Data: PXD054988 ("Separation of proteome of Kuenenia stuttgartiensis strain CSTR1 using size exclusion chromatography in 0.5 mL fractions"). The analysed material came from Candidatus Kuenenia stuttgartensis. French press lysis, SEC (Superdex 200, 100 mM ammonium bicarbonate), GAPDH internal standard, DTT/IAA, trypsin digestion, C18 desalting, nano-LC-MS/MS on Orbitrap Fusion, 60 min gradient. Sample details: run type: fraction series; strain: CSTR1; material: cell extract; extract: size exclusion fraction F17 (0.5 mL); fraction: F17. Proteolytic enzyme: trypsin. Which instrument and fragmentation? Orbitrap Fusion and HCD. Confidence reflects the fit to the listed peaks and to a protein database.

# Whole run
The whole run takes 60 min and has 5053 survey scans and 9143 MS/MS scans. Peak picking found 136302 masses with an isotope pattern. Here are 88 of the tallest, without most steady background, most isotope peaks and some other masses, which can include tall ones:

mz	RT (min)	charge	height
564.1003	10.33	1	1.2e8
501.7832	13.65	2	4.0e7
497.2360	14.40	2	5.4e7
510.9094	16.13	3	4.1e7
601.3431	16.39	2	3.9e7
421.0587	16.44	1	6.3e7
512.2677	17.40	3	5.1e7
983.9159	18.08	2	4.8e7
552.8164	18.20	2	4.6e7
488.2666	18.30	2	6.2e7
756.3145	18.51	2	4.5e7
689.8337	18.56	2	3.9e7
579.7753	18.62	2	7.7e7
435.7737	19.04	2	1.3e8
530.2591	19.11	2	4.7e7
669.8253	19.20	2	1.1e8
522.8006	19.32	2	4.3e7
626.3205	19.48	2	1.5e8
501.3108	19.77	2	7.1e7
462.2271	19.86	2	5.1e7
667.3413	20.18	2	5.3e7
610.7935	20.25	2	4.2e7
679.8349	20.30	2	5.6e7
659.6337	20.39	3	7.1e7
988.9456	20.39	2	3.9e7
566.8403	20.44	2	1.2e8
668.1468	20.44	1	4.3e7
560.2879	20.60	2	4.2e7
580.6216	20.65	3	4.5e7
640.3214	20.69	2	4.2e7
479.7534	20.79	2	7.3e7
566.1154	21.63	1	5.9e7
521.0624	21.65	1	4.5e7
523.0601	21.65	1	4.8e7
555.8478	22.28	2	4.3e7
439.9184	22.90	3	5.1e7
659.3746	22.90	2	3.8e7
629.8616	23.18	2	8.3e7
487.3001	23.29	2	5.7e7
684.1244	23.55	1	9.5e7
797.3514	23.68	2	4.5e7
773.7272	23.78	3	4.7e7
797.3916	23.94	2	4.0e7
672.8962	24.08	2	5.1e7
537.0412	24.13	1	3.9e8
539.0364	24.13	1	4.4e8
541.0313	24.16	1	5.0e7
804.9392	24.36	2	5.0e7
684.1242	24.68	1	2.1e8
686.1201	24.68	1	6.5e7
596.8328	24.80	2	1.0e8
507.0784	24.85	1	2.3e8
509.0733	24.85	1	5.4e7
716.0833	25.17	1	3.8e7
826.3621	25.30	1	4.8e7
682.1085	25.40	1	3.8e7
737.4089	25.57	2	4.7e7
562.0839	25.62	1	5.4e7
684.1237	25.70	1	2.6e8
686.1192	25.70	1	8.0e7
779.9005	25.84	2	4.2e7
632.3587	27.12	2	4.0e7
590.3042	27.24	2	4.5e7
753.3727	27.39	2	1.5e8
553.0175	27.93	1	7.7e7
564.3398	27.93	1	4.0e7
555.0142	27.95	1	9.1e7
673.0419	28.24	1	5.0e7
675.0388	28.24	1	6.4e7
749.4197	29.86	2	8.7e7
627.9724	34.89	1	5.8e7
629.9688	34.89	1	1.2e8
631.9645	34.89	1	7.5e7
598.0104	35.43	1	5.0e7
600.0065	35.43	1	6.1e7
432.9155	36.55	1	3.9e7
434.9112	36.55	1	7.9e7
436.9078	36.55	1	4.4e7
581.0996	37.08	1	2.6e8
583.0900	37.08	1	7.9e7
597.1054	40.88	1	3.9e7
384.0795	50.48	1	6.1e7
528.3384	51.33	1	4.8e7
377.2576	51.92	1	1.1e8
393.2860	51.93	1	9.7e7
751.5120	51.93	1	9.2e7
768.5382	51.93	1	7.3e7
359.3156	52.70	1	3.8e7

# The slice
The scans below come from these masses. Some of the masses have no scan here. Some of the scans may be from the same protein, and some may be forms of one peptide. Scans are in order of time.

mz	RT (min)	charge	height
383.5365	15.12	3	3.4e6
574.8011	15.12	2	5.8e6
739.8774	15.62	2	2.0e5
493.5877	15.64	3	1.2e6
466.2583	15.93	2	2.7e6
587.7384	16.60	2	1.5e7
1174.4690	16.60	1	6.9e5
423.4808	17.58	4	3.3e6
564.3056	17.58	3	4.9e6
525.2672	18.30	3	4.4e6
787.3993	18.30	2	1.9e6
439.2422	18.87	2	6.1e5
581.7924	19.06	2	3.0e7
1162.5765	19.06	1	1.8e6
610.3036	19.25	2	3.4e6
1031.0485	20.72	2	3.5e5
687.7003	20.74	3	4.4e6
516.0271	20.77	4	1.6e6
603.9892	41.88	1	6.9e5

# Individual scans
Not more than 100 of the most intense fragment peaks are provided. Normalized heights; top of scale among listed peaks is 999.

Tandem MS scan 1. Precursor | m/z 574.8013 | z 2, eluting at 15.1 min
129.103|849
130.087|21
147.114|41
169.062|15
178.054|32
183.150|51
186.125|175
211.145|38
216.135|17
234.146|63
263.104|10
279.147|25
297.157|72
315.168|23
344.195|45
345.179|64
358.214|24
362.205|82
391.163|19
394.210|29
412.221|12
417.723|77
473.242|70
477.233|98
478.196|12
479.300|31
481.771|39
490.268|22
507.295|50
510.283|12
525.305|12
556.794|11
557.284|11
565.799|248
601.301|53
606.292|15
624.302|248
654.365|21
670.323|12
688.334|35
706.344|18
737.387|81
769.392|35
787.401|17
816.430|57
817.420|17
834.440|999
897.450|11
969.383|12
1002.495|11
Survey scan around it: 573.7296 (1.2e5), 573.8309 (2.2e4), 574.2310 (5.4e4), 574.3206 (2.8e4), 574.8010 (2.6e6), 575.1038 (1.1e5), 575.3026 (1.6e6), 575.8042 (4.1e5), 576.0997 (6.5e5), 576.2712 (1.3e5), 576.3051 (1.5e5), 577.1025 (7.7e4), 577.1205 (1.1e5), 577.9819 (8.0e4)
Fragment matches: 129.103 [y1-H2O], 130.087 [y1-NH3], 147.114 [y1], 169.062 [b2-H2O], 183.150 [int. PI-CO], 186.125 [int. GK], 211.145 [int. PI], 216.135 [y2-H2O], 234.146 [y2], 263.104 [int. FD], 297.157 [b3-H2O], 315.168 [b3], 344.195 [y3-H2O], 345.179 [y3-NH3], 358.214 [int. PIF], 362.205 [y3], 391.163 [int. FDQ], 412.221 [b4], 417.723 [y7^2+], 473.242 [int. PIFD], 477.233 [y4], 478.196 [int. FDQS], 481.771 [y8^2+], 507.295 [b5-H2O], 510.283 [y9^2+], 525.305 [b5], 565.799 [p-H2O^2+], 601.301 [int. PIFDQ], 606.292 [y5-H2O], 624.302 [y5], 654.365 [b6-H2O], 688.334 [int. PIFDQS], 737.387 [y6], 769.392 [b7-H2O], 787.401 [b7], 816.430 [y7-H2O], 817.420 [y7-NH3], 834.440 [y7], 897.450 [b8-H2O], 1002.495 [b9]
Top hit: EGKPIFDQSK
Posterior probability: 99%
From: Dissimilatory sulfite reductase (Desulfoviridin), alpha and beta subunits (asrC, Q1Q5M8, Kuenenia stuttgartiensis)

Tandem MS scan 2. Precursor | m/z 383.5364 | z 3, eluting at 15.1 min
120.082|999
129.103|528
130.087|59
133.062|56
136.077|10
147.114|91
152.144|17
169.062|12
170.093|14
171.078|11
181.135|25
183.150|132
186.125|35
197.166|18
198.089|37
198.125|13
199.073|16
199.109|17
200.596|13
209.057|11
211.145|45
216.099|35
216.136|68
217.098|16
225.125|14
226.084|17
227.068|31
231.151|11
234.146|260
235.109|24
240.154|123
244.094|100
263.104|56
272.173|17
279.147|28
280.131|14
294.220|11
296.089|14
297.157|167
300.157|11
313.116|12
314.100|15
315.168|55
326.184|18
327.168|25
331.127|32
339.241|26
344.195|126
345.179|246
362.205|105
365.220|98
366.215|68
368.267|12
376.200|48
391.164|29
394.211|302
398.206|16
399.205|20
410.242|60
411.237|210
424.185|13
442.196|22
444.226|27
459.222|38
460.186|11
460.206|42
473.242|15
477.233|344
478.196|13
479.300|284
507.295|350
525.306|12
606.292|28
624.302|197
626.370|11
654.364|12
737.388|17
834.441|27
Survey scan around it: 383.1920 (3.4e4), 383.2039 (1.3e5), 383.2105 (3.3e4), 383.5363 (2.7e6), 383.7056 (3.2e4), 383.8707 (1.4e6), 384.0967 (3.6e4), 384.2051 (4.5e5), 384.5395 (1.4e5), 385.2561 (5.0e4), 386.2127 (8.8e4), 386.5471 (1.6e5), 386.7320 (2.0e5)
The same neutral mass as scan 1, at another charge and at about the same time. Shared peaks include scan 1's b5, y1, y2, y3, y4, y5, y6 and y7.
Fragment matches: 120.082 [imm. F], 129.103 [y1-H2O], 130.087 [y1-NH3], 147.114 [y1], 169.062 [b2-H2O], 183.150 [int. PI-CO], 186.125 [int. GK], 198.089 [int. QS-H2O], 211.145 [int. PI], 216.099 [int. QS], 216.136 [y2-H2O], 234.146 [y2], 235.109 [int. FD-CO], 244.094 [int. DQ], 263.104 [int. FD], 297.157 [b3-H2O], 313.116 [int. DQS-H2O], 315.168 [b3], 331.127 [int. DQS], 339.241 [int. KPI], 344.195 [y3-H2O], 345.179 [y3-NH3], 362.205 [y3], 391.164 [int. FDQ], 459.222 [y4-H2O], 460.206 [y4-NH3], 473.242 [int. PIFD], 477.233 [y4], 478.196 [int. FDQS], 507.295 [b5-H2O], 525.306 [b5], 606.292 [y5-H2O], 624.302 [y5], 654.364 [b6-H2O], 737.388 [y6], 834.441 [y7]
Top hit: EGKPIFDQSK
Posterior probability: 99%
From: Dissimilatory sulfite reductase (Desulfoviridin), alpha and beta subunits (asrC, Q1Q5M8, Kuenenia stuttgartiensis)

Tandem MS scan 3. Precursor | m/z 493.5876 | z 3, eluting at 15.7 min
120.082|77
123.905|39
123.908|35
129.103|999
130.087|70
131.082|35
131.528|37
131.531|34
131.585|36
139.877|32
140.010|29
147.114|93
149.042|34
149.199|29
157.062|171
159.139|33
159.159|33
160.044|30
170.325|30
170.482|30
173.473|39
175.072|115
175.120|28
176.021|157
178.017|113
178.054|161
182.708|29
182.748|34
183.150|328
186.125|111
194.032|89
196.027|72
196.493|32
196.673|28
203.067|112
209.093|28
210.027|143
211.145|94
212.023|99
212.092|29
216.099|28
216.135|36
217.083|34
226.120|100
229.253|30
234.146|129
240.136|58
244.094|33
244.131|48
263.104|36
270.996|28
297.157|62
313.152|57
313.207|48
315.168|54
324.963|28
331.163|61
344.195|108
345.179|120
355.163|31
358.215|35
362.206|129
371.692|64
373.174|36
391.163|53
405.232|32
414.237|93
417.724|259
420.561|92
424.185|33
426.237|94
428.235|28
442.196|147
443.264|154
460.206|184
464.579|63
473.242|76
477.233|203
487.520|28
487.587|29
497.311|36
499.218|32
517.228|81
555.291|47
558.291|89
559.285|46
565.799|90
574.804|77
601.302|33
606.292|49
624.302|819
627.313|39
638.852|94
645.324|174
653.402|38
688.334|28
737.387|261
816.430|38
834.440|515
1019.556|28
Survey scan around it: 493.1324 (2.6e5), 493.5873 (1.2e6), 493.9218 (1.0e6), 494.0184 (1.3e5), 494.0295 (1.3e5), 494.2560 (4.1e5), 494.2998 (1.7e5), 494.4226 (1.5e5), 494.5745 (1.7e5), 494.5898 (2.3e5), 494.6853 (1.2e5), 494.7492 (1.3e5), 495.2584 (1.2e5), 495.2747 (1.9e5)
Relative to scan 1, this peptide measures about 330.15 Da heavier. Shared peaks include scan 1's y1, y2, y3, y4, y5, y6, y7 and y7^2+. Moved by the same mass: that scan's b3 to 645.324 (b6 here).
Fragment matches: 120.082 [imm. F], 129.103 [y1-H2O], 130.087 [y1-NH3], 147.114 [y1], 175.072 [a2], 183.150 [int. PI-CO], 186.125 [int. GK], 203.067 [b2], 211.145 [int. PI], 216.099 [int. QS], 216.135 [y2-H2O], 234.146 [y2], 244.094 [int. DQ], 244.131 [int. DK], 263.104 [int. FD], 297.157 [int. KEG-H2O], 313.152 [b3-H2O], 315.168 [int. KEG], 331.163 [b3], 344.195 [y3-H2O], 345.179 [y3-NH3], 355.163 [int. DKE-H2O], 358.215 [int. PIF], 362.206 [y3], 371.692 [b7^2+], 373.174 [int. DKE], 391.163 [int. FDQ], 417.724 [y7^2+], 426.237 [y11^3+], 428.235 [b8^2+], 442.196 [b4-H2O], 443.264 [int. KEGK], 460.206 [b4], 464.579 [y12^3+], 473.242 [int. PIFD], 477.233 [y4], 487.587 [p-H2O^3+], 499.218 [b5-H2O], 517.228 [b5], 559.285 [b10^2+], 565.799 [y10-H2O^2+], 574.804 [y10^2+], 601.302 [int. PIFDQ], 606.292 [y5-H2O], 624.302 [y5], 627.313 [b6-H2O], 638.852 [y11^2+], 645.324 [b6], 688.334 [int. PIFDQS], 737.387 [y6], 816.430 [y7-H2O], 834.440 [y7], 1019.556 [y9]
Top hit: SDKEGKPIFDQSK
Posterior probability: 99%
From: Dissimilatory sulfite reductase (Desulfoviridin), alpha and beta subunits (asrC, Q1Q5M8, Kuenenia stuttgartiensis)

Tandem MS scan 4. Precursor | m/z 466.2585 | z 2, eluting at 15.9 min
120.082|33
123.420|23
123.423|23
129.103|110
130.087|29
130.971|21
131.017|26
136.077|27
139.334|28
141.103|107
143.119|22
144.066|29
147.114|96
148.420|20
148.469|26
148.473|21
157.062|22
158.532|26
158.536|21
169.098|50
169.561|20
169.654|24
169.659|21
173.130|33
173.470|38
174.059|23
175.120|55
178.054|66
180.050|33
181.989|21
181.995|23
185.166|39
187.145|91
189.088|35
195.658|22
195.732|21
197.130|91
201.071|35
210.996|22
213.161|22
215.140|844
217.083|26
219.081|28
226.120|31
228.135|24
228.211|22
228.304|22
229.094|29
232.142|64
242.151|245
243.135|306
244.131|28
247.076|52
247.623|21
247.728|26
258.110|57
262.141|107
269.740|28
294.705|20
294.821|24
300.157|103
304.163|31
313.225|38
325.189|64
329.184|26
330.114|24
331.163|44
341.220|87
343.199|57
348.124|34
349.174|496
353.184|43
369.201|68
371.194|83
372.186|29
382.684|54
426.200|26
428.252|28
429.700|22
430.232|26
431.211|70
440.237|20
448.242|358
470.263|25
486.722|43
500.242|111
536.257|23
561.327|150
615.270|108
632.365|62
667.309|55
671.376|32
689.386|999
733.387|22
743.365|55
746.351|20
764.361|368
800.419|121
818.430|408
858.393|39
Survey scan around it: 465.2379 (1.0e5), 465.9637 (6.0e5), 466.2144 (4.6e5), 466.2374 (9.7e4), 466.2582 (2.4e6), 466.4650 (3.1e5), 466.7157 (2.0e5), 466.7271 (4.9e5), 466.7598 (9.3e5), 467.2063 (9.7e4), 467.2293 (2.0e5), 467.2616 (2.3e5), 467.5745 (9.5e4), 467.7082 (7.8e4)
Fragment matches: 129.103 [y1-H2O], 130.087 [y1-NH3], 147.114 [y1], 185.166 [int. IV-CO], 213.161 [int. IV], 215.140 [a2], 242.151 [int. GAI], 243.135 [b2], 244.131 [y2-H2O], 258.110 [int. EGA], 262.141 [y2], 300.157 [b3], 331.163 [y3-H2O], 341.220 [int. GAIV], 343.199 [a4], 349.174 [y3], 353.184 [b4-H2O], 371.194 [b4], 430.232 [y4-H2O], 448.242 [y4], 561.327 [y5], 632.365 [y6], 671.376 [y7-H2O], 689.386 [y7], 800.419 [y8-H2O], 818.430 [y8]
Top hit: LEGAIVSDK
Posterior probability: 99%
From: Dissimilatory sulfite reductase (Desulfoviridin), alpha and beta subunits (asrC, Q1Q5M8, Kuenenia stuttgartiensis)

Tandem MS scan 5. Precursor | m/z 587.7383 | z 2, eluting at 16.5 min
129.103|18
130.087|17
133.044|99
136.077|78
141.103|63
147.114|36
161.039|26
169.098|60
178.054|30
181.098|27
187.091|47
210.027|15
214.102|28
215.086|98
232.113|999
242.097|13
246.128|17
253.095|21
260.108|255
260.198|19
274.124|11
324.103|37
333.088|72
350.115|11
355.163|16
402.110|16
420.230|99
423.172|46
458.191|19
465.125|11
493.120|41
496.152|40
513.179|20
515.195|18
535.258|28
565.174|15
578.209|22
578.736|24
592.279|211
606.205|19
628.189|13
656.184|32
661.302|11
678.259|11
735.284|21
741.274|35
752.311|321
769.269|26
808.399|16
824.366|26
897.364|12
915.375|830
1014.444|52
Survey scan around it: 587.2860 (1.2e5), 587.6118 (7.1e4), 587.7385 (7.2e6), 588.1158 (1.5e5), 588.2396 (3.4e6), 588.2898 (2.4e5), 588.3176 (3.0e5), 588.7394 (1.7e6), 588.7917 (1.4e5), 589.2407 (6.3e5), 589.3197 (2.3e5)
Fragment matches: 129.103 [y1-H2O], 130.087 [y1-NH3], 133.044 [a1], 136.077 [imm. Y], 147.114 [y1], 232.113 [a2], 242.097 [b2-H2O], 246.128 [int. C(+57.02)I-CO], 260.108 [b2], 260.198 [y2], 274.124 [int. C(+57.02)I], 324.103 [int. YC(+57.02)], 333.088 [int. C(+57.02)GD], 420.230 [y3], 423.172 [b3], 458.191 [y7^2+], 493.120 [int. C(+57.02)GDC(+57.02)], 496.152 [int. YC(+57.02)GD], 535.258 [y4], 578.736 [p-H2O^2+], 592.279 [y5], 735.284 [y6-NH3], 752.311 [y6], 897.364 [y7-H2O], 915.375 [y7], 1014.444 [y8]
Top hit: C(+57.02)VYC(+57.02)GDC(+57.02)IK
Posterior probability: 99%
From: Dissimilatory sulfite reductase (Desulfoviridin), alpha and beta subunits (asrC, Q1Q5M8, Kuenenia stuttgartiensis)

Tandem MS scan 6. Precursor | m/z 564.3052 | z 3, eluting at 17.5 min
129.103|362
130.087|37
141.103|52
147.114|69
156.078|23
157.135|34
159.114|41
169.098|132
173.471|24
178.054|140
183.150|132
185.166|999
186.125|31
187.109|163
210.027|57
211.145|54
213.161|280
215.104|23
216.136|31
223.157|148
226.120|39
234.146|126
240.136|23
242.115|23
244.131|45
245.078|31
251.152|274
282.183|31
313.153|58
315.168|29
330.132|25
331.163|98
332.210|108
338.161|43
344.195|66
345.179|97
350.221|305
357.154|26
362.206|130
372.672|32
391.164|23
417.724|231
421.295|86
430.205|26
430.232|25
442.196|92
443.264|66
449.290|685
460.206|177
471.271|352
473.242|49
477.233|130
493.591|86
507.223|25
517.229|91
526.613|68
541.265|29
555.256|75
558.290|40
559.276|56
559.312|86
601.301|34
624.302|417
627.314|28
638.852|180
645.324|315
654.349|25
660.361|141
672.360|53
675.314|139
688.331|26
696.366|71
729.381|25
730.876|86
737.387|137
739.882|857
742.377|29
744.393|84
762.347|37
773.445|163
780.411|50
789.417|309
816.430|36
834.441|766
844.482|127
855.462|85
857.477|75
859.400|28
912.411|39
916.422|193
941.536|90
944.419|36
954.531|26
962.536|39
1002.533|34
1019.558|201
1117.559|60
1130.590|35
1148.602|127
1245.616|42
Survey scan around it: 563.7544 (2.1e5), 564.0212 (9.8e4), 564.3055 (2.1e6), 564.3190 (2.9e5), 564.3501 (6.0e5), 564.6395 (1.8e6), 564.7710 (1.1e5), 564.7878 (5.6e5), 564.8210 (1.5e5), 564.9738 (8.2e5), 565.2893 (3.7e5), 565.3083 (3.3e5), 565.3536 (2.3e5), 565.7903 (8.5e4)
Against scan 3, the neutral mass is about 212.15 Da heavier. Recurring here: that scan's y3, y4, y5, y6, y7, y7^2+, y9 and y11^2+. Moved by the same mass: scan 3's b4 to 672.360 (b6 here), b5 to 729.381 (b7 here), b6 to 857.477 (b8 here).
Fragment matches: 129.103 [y1-H2O], 130.087 [y1-NH3], 147.114 [y1], 159.114 [int. VS-CO], 169.098 [int. VS-H2O], 183.150 [int. PI-CO], 185.166 [a2], 186.125 [int. GK], 187.109 [int. VS], 211.145 [int. PI], 213.161 [b2], 216.136 [y2-H2O], 234.146 [y2], 244.131 [int. DK], 282.183 [b3-H2O], 313.153 [int. SDK-H2O], 315.168 [int. KEG], 331.163 [int. SDK], 344.195 [y3-H2O], 345.179 [y3-NH3], 362.206 [y3], 391.164 [int. FDQ], 417.724 [y7^2+], 430.232 [int. VSDK], 443.264 [int. KEGK], 460.206 [y4-NH3], 473.242 [int. PIFD], 477.233 [y4], 493.591 [y13^3+], 526.613 [y14^3+], 601.301 [int. PIFDQ], 624.302 [y5], 638.852 [y11^2+], 654.349 [b6-H2O], 672.360 [b6], 688.331 [int. PIFDQS], 696.366 [y12^2+], 729.381 [b7], 730.876 [y13-H2O^2+], 737.387 [y6], 739.882 [y13^2+], 780.411 [y14-H2O^2+], 789.417 [y14^2+], 816.430 [y7-H2O], 834.441 [y7], 857.477 [b8], 954.531 [b9], 962.536 [y8], 1002.533 [y9-NH3], 1019.558 [y9], 1130.590 [y10-H2O], 1148.602 [y10]
Top hit: IVSDKEGKPIFDQSK
Posterior probability: 99%
From: Dissimilatory sulfite reductase (Desulfoviridin), alpha and beta subunits (asrC, Q1Q5M8, Kuenenia stuttgartiensis)

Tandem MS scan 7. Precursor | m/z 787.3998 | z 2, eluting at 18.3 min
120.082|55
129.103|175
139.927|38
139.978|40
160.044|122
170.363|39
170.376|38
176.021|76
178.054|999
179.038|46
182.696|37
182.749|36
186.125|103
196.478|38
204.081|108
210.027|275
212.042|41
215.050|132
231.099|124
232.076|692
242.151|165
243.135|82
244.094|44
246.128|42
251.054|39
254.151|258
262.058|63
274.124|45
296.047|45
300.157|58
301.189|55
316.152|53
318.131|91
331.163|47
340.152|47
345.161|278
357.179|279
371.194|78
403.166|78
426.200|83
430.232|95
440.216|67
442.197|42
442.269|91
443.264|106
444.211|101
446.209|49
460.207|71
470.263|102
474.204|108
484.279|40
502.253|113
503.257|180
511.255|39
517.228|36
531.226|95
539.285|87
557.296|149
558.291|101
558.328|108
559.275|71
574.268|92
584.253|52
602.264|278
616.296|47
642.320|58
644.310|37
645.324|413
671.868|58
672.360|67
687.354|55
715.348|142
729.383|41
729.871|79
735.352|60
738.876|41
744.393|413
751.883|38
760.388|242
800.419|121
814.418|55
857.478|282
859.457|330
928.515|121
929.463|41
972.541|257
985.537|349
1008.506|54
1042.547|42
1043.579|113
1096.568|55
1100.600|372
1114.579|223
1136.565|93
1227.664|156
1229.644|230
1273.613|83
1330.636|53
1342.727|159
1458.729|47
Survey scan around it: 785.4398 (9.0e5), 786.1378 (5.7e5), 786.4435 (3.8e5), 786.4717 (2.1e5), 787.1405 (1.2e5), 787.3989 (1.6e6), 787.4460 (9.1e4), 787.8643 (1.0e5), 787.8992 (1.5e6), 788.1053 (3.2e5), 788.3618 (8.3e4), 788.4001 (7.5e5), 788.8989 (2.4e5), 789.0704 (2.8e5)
Fragment matches: 204.081 [a2], 232.076 [b2], 242.151 [int. GAI], 300.157 [int. LEG], 301.189 [y3], 331.163 [int. SDK], 345.161 [b3], 371.194 [int. LEGA], 403.166 [int. C(+57.02)LE], 430.232 [y4], 443.264 [int. KEGK], 446.209 [a4], 460.207 [int. SDKE], 474.204 [b4], 531.226 [b5], 558.328 [y5], 574.268 [a6], 584.253 [b6-H2O], 602.264 [b6], 671.868 [y13^2+], 687.354 [a7], 715.348 [b7], 729.871 [b14^2+], 751.883 [y14^2+], 760.388 [y7], 814.418 [b8], 859.457 [y8], 972.541 [y9], 1043.579 [y10], 1100.600 [y11], 1229.644 [y12], 1273.613 [b12], 1330.636 [b13], 1342.727 [y13], 1458.729 [b14]
Top hit: AC(+57.02)LEGAIVSDKEGKP
Posterior probability: 99%
From: Dissimilatory sulfite reductase (Desulfoviridin), alpha and beta subunits (asrC, Q1Q5M8, Kuenenia stuttgartiensis)

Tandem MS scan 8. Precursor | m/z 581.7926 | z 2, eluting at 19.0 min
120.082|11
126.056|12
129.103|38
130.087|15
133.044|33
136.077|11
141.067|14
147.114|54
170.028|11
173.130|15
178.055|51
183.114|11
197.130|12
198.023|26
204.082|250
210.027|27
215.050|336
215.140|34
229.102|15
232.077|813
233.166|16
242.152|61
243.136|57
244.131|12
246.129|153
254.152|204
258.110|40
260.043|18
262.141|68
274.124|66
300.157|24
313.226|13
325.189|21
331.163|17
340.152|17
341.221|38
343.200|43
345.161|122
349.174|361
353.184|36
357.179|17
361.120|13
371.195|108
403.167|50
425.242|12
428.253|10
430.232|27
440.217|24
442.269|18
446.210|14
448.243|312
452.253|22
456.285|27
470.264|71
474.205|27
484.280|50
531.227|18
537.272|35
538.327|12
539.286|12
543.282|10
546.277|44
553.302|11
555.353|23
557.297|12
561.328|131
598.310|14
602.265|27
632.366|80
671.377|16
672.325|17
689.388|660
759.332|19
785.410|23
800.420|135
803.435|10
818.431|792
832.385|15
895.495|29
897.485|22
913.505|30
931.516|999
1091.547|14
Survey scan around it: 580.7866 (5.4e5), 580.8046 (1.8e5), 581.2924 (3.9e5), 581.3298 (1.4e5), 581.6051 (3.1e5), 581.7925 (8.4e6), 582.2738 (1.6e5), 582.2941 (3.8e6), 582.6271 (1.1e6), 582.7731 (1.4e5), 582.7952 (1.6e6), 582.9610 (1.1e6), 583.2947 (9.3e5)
Compared with scan 4, this peptide measures about 231.07 Da heavier. The peaks in common include scan 4's y1, y2, y3, y4, y5, y6, y7 and y8. Shifted by that mass: scan 4's b2 to 474.205 (b4 here), b3 to 531.227 (b5 here), b4 to 602.265 (b6 here).
Fragment matches: 129.103 [y1-H2O], 130.087 [y1-NH3], 133.044 [imm. C(cam)], 147.114 [y1], 204.082 [a2], 215.140 [int. LE-CO], 232.077 [b2], 242.152 [int. GAI], 243.136 [int. LE], 244.131 [y2-H2O], 246.129 [int. C(+57.02)L-CO], 258.110 [int. EGA], 262.141 [y2], 274.124 [int. C(+57.02)L], 300.157 [int. LEG], 331.163 [y3-H2O], 341.221 [int. GAIV], 345.161 [b3], 349.174 [y3], 371.195 [int. LEGA], 403.167 [int. C(+57.02)LE], 430.232 [y4-H2O], 446.210 [a4], 448.243 [y4], 474.205 [b4], 531.227 [b5], 537.272 [y10-H2O^2+], 546.277 [y10^2+], 561.328 [y5], 602.265 [b6], 632.366 [y6], 671.377 [y7-H2O], 689.388 [y7], 800.420 [y8-H2O], 818.431 [y8], 913.505 [y9-H2O], 931.516 [y9], 1091.547 [y10]
Top hit: AC(+57.02)LEGAIVSDK
Posterior probability: 99%
From: Dissimilatory sulfite reductase (Desulfoviridin), alpha and beta subunits (asrC, Q1Q5M8, Kuenenia stuttgartiensis)

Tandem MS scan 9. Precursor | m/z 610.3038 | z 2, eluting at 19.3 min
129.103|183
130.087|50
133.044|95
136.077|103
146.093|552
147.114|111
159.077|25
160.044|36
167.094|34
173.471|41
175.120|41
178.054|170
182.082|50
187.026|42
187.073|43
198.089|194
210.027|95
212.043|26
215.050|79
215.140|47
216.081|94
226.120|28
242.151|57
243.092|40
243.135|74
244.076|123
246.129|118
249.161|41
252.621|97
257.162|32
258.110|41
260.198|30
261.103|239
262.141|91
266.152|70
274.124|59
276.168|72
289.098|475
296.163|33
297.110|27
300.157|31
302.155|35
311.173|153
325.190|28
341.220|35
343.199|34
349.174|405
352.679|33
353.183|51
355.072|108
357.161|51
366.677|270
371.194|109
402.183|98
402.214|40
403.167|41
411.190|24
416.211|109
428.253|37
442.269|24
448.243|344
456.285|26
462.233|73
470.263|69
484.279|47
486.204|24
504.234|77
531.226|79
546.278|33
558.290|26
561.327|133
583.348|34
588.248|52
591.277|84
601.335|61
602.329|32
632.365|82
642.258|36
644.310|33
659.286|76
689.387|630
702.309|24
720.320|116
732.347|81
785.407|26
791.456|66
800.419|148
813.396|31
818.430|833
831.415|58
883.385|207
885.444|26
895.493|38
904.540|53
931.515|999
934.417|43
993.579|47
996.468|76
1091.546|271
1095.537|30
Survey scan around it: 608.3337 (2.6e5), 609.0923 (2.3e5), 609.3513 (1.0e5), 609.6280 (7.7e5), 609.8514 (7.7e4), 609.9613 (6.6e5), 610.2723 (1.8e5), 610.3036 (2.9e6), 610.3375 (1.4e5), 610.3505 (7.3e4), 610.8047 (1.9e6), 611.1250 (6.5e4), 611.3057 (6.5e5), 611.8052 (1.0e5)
Against scan 8, this peptide measures about 57.02 Da heavier. Recurring here: scan 8's y4, y5, y6, y7, y8, y9, y10 and y10^2+. Moved by the same mass: scan 8's b2 to 289.098, b3 to 402.183, b4 to 531.226, b5 to 588.248, b6 to 659.286.
Fragment matches: 129.103 [y1-H2O], 130.087 [y1-NH3], 133.044 [imm. C(cam)], 147.114 [y1], 159.077 [int. EG-CO], 187.073 [int. EG], 215.140 [int. LE-CO], 242.151 [int. GAI], 243.135 [int. LE], 246.129 [int. C(+57.02)L-CO], 258.110 [int. EGA], 261.103 [a2], 262.141 [y2], 274.124 [int. C(+57.02)L], 289.098 [b2], 300.157 [int. LEG], 341.220 [int. GAIV], 349.174 [y3], 371.194 [int. LEGA], 402.183 [b3], 403.167 [int. C(+57.02)LE], 448.243 [y4], 531.226 [b4], 546.278 [y10^2+], 561.327 [y5], 588.248 [b5], 632.365 [y6], 659.286 [b6], 689.387 [y7], 800.419 [y8-H2O], 818.430 [y8], 931.515 [y9], 1091.546 [y10]
Top hit: (+57.02)-AC(+57.02)LEGAIVSDK
Posterior probability: 90%
From: Dissimilatory sulfite reductase (Desulfoviridin), alpha and beta subunits (asrC, Q1Q5M8, Kuenenia stuttgartiensis)

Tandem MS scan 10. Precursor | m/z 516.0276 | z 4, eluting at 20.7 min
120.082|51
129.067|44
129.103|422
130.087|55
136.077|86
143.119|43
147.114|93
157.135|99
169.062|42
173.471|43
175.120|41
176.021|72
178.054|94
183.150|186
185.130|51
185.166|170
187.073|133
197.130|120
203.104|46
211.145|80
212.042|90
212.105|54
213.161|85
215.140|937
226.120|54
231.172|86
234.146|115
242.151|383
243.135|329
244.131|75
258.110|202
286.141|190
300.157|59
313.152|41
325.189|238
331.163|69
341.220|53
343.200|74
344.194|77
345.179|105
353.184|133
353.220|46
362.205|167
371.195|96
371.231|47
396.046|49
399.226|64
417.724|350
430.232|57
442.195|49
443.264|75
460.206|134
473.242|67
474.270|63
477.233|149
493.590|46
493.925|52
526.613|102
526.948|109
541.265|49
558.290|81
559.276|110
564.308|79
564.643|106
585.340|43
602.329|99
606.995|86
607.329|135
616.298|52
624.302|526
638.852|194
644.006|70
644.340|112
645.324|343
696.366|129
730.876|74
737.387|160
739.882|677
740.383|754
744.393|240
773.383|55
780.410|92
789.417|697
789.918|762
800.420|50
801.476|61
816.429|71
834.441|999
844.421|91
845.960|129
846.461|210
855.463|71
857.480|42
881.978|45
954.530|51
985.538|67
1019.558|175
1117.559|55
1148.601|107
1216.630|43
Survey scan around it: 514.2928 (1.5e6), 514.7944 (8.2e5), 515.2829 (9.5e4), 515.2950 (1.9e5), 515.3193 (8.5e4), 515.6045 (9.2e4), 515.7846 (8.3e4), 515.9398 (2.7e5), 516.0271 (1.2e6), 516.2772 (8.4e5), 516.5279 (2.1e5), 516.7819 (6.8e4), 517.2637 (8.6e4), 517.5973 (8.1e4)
Against scan 6, this peptide measures about 370.19 Da heavier. The peaks in common include that scan's y9, y10, y11^2+, y12^2+, y13^2+, y13^3+, y14^2+ and y14^3+.
Fragment matches: 120.082 [imm. F], 129.067 [int. GA], 129.103 [y1-H2O], 130.087 [y1-NH3], 147.114 [y1], 157.135 [int. AI-CO], 169.062 [int. EG-H2O], 183.150 [int. PI-CO], 185.130 [int. AI], 185.166 [int. IV-CO], 187.073 [int. EG], 211.145 [int. PI], 213.161 [int. IV], 215.140 [a2], 234.146 [y2], 242.151 [int. GAI], 243.135 [b2], 244.131 [int. DK], 258.110 [int. EGA], 300.157 [b3], 313.152 [int. SDK-H2O], 331.163 [int. SDK], 341.220 [int. GAIV], 343.200 [a4], 344.194 [y3-H2O], 345.179 [y3-NH3], 353.184 [b4-H2O], 362.205 [y3], 371.195 [b4], 371.231 [int. AIVS], 417.724 [y7^2+], 430.232 [int. VSDK], 443.264 [int. KEGK], 460.206 [y4-NH3], 473.242 [int. PIFD], 477.233 [y4], 493.590 [y13^3+], 493.925 [y13^3+ isotope], 526.613 [y14^3+], 526.948 [y14^3+ isotope], 564.308 [y15^3+], 564.643 [y15^3+ isotope], 606.995 [y17^3+], 607.329 [y17^3+ isotope], 624.302 [y5], 638.852 [y11^2+], 696.366 [y12^2+], 730.876 [y13-H2O^2+], 737.387 [y6], 739.882 [y13^2+], 740.383 [y13^2+ isotope], 780.410 [y14-H2O^2+], 789.417 [y14^2+], 789.918 [y14^2+ isotope], 816.429 [y7-H2O], 834.441 [y7], 845.960 [y15^2+], 846.461 [y15^2+ isotope], 1019.558 [y9], 1148.601 [y10]
Top hit: LEGAIVSDKEGKPIFDQSK
Posterior probability: 99%
From: Dissimilatory sulfite reductase (Desulfoviridin), alpha and beta subunits (asrC, Q1Q5M8, Kuenenia stuttgartiensis)

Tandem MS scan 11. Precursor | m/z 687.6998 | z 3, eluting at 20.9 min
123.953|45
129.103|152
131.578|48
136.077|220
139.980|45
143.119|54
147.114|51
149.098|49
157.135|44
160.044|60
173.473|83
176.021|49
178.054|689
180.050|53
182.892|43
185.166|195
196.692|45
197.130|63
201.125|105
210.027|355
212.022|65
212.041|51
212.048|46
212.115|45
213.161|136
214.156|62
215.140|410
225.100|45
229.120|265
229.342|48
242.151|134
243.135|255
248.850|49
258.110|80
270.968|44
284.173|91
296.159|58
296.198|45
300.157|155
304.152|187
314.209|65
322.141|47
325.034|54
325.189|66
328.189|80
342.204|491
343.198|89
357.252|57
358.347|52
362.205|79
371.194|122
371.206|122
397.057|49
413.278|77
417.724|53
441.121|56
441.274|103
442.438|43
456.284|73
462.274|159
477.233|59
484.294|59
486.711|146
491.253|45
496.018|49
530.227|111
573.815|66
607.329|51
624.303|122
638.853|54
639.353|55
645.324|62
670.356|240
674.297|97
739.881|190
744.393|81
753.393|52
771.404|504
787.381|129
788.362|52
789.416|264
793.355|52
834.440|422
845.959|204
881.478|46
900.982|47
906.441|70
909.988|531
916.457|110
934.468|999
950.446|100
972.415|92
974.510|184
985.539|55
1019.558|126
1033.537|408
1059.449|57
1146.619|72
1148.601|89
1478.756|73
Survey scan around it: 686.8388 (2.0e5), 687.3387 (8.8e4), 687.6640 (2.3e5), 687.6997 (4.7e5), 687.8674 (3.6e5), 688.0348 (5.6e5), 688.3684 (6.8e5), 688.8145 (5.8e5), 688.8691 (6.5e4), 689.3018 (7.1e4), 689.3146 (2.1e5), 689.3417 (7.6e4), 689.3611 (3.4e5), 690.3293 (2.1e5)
The same neutral mass as scan 10, at another charge and at about the same time. Shared peaks include scan 10's y7, y7^2+, y9, y10, y11^2+, y13^2+, y14^2+ and y15^2+.
Fragment matches: 129.103 [y1-H2O], 147.114 [y1], 215.140 [a2], 242.151 [int. GAI], 243.135 [b2], 258.110 [int. EGA], 300.157 [b3], 343.198 [a4], 362.205 [y3], 371.194 [b4], 417.724 [y7^2+], 477.233 [y4], 624.303 [y5], 638.853 [y11^2+], 639.353 [y11^2+ isotope], 739.881 [y13^2+], 789.416 [y14^2+], 834.440 [y7], 845.959 [y15^2+], 881.478 [y16^2+], 900.982 [y17-H2O^2+], 909.988 [y17^2+], 974.510 [y18^2+], 1019.558 [y9], 1148.601 [y10], 1478.756 [y13]
Top hit: LEGAIVSDKEGKPIFDQSK
Posterior probability: 99%
From: Dissimilatory sulfite reductase (Desulfoviridin), alpha and beta subunits (asrC, Q1Q5M8, Kuenenia stuttgartiensis)

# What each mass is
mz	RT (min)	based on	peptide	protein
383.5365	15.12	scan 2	EGKPIFDQSK	asrC
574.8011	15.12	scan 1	EGKPIFDQSK	asrC
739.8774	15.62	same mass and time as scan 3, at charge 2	SDKEGKPIFDQSK	asrC
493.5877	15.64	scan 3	SDKEGKPIFDQSK	asrC
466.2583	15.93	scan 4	LEGAIVSDK	asrC
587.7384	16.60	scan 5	C(+57.02)VYC(+57.02)GDC(+57.02)IK	asrC
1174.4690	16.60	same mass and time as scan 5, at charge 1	C(+57.02)VYC(+57.02)GDC(+57.02)IK	asrC
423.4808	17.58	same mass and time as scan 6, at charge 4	IVSDKEGKPIFDQSK	asrC
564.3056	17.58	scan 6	IVSDKEGKPIFDQSK	asrC
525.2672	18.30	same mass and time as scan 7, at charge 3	AC(+57.02)LEGAIVSDKEGKP	asrC
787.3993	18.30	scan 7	AC(+57.02)LEGAIVSDKEGKP	asrC
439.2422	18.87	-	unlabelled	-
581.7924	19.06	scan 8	AC(+57.02)LEGAIVSDK	asrC
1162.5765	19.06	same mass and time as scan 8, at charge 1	AC(+57.02)LEGAIVSDK	asrC
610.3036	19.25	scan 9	(+57.02)-AC(+57.02)LEGAIVSDK	asrC
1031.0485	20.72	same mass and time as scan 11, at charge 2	LEGAIVSDKEGKPIFDQSK	asrC
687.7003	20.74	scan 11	LEGAIVSDKEGKPIFDQSK	asrC
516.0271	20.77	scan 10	LEGAIVSDKEGKPIFDQSK	asrC
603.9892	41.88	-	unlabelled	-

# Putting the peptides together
- Scans 1, 2, 3, 4, 5, 6, 7, 8, 9, 10 and 11: 8 peptides of Dissimilatory sulfite reductase (Desulfoviridin), alpha and beta subunits (asrC, Q1Q5M8, Kuenenia stuttgartiensis). These scans cover residues 182-211 of its 296 residues.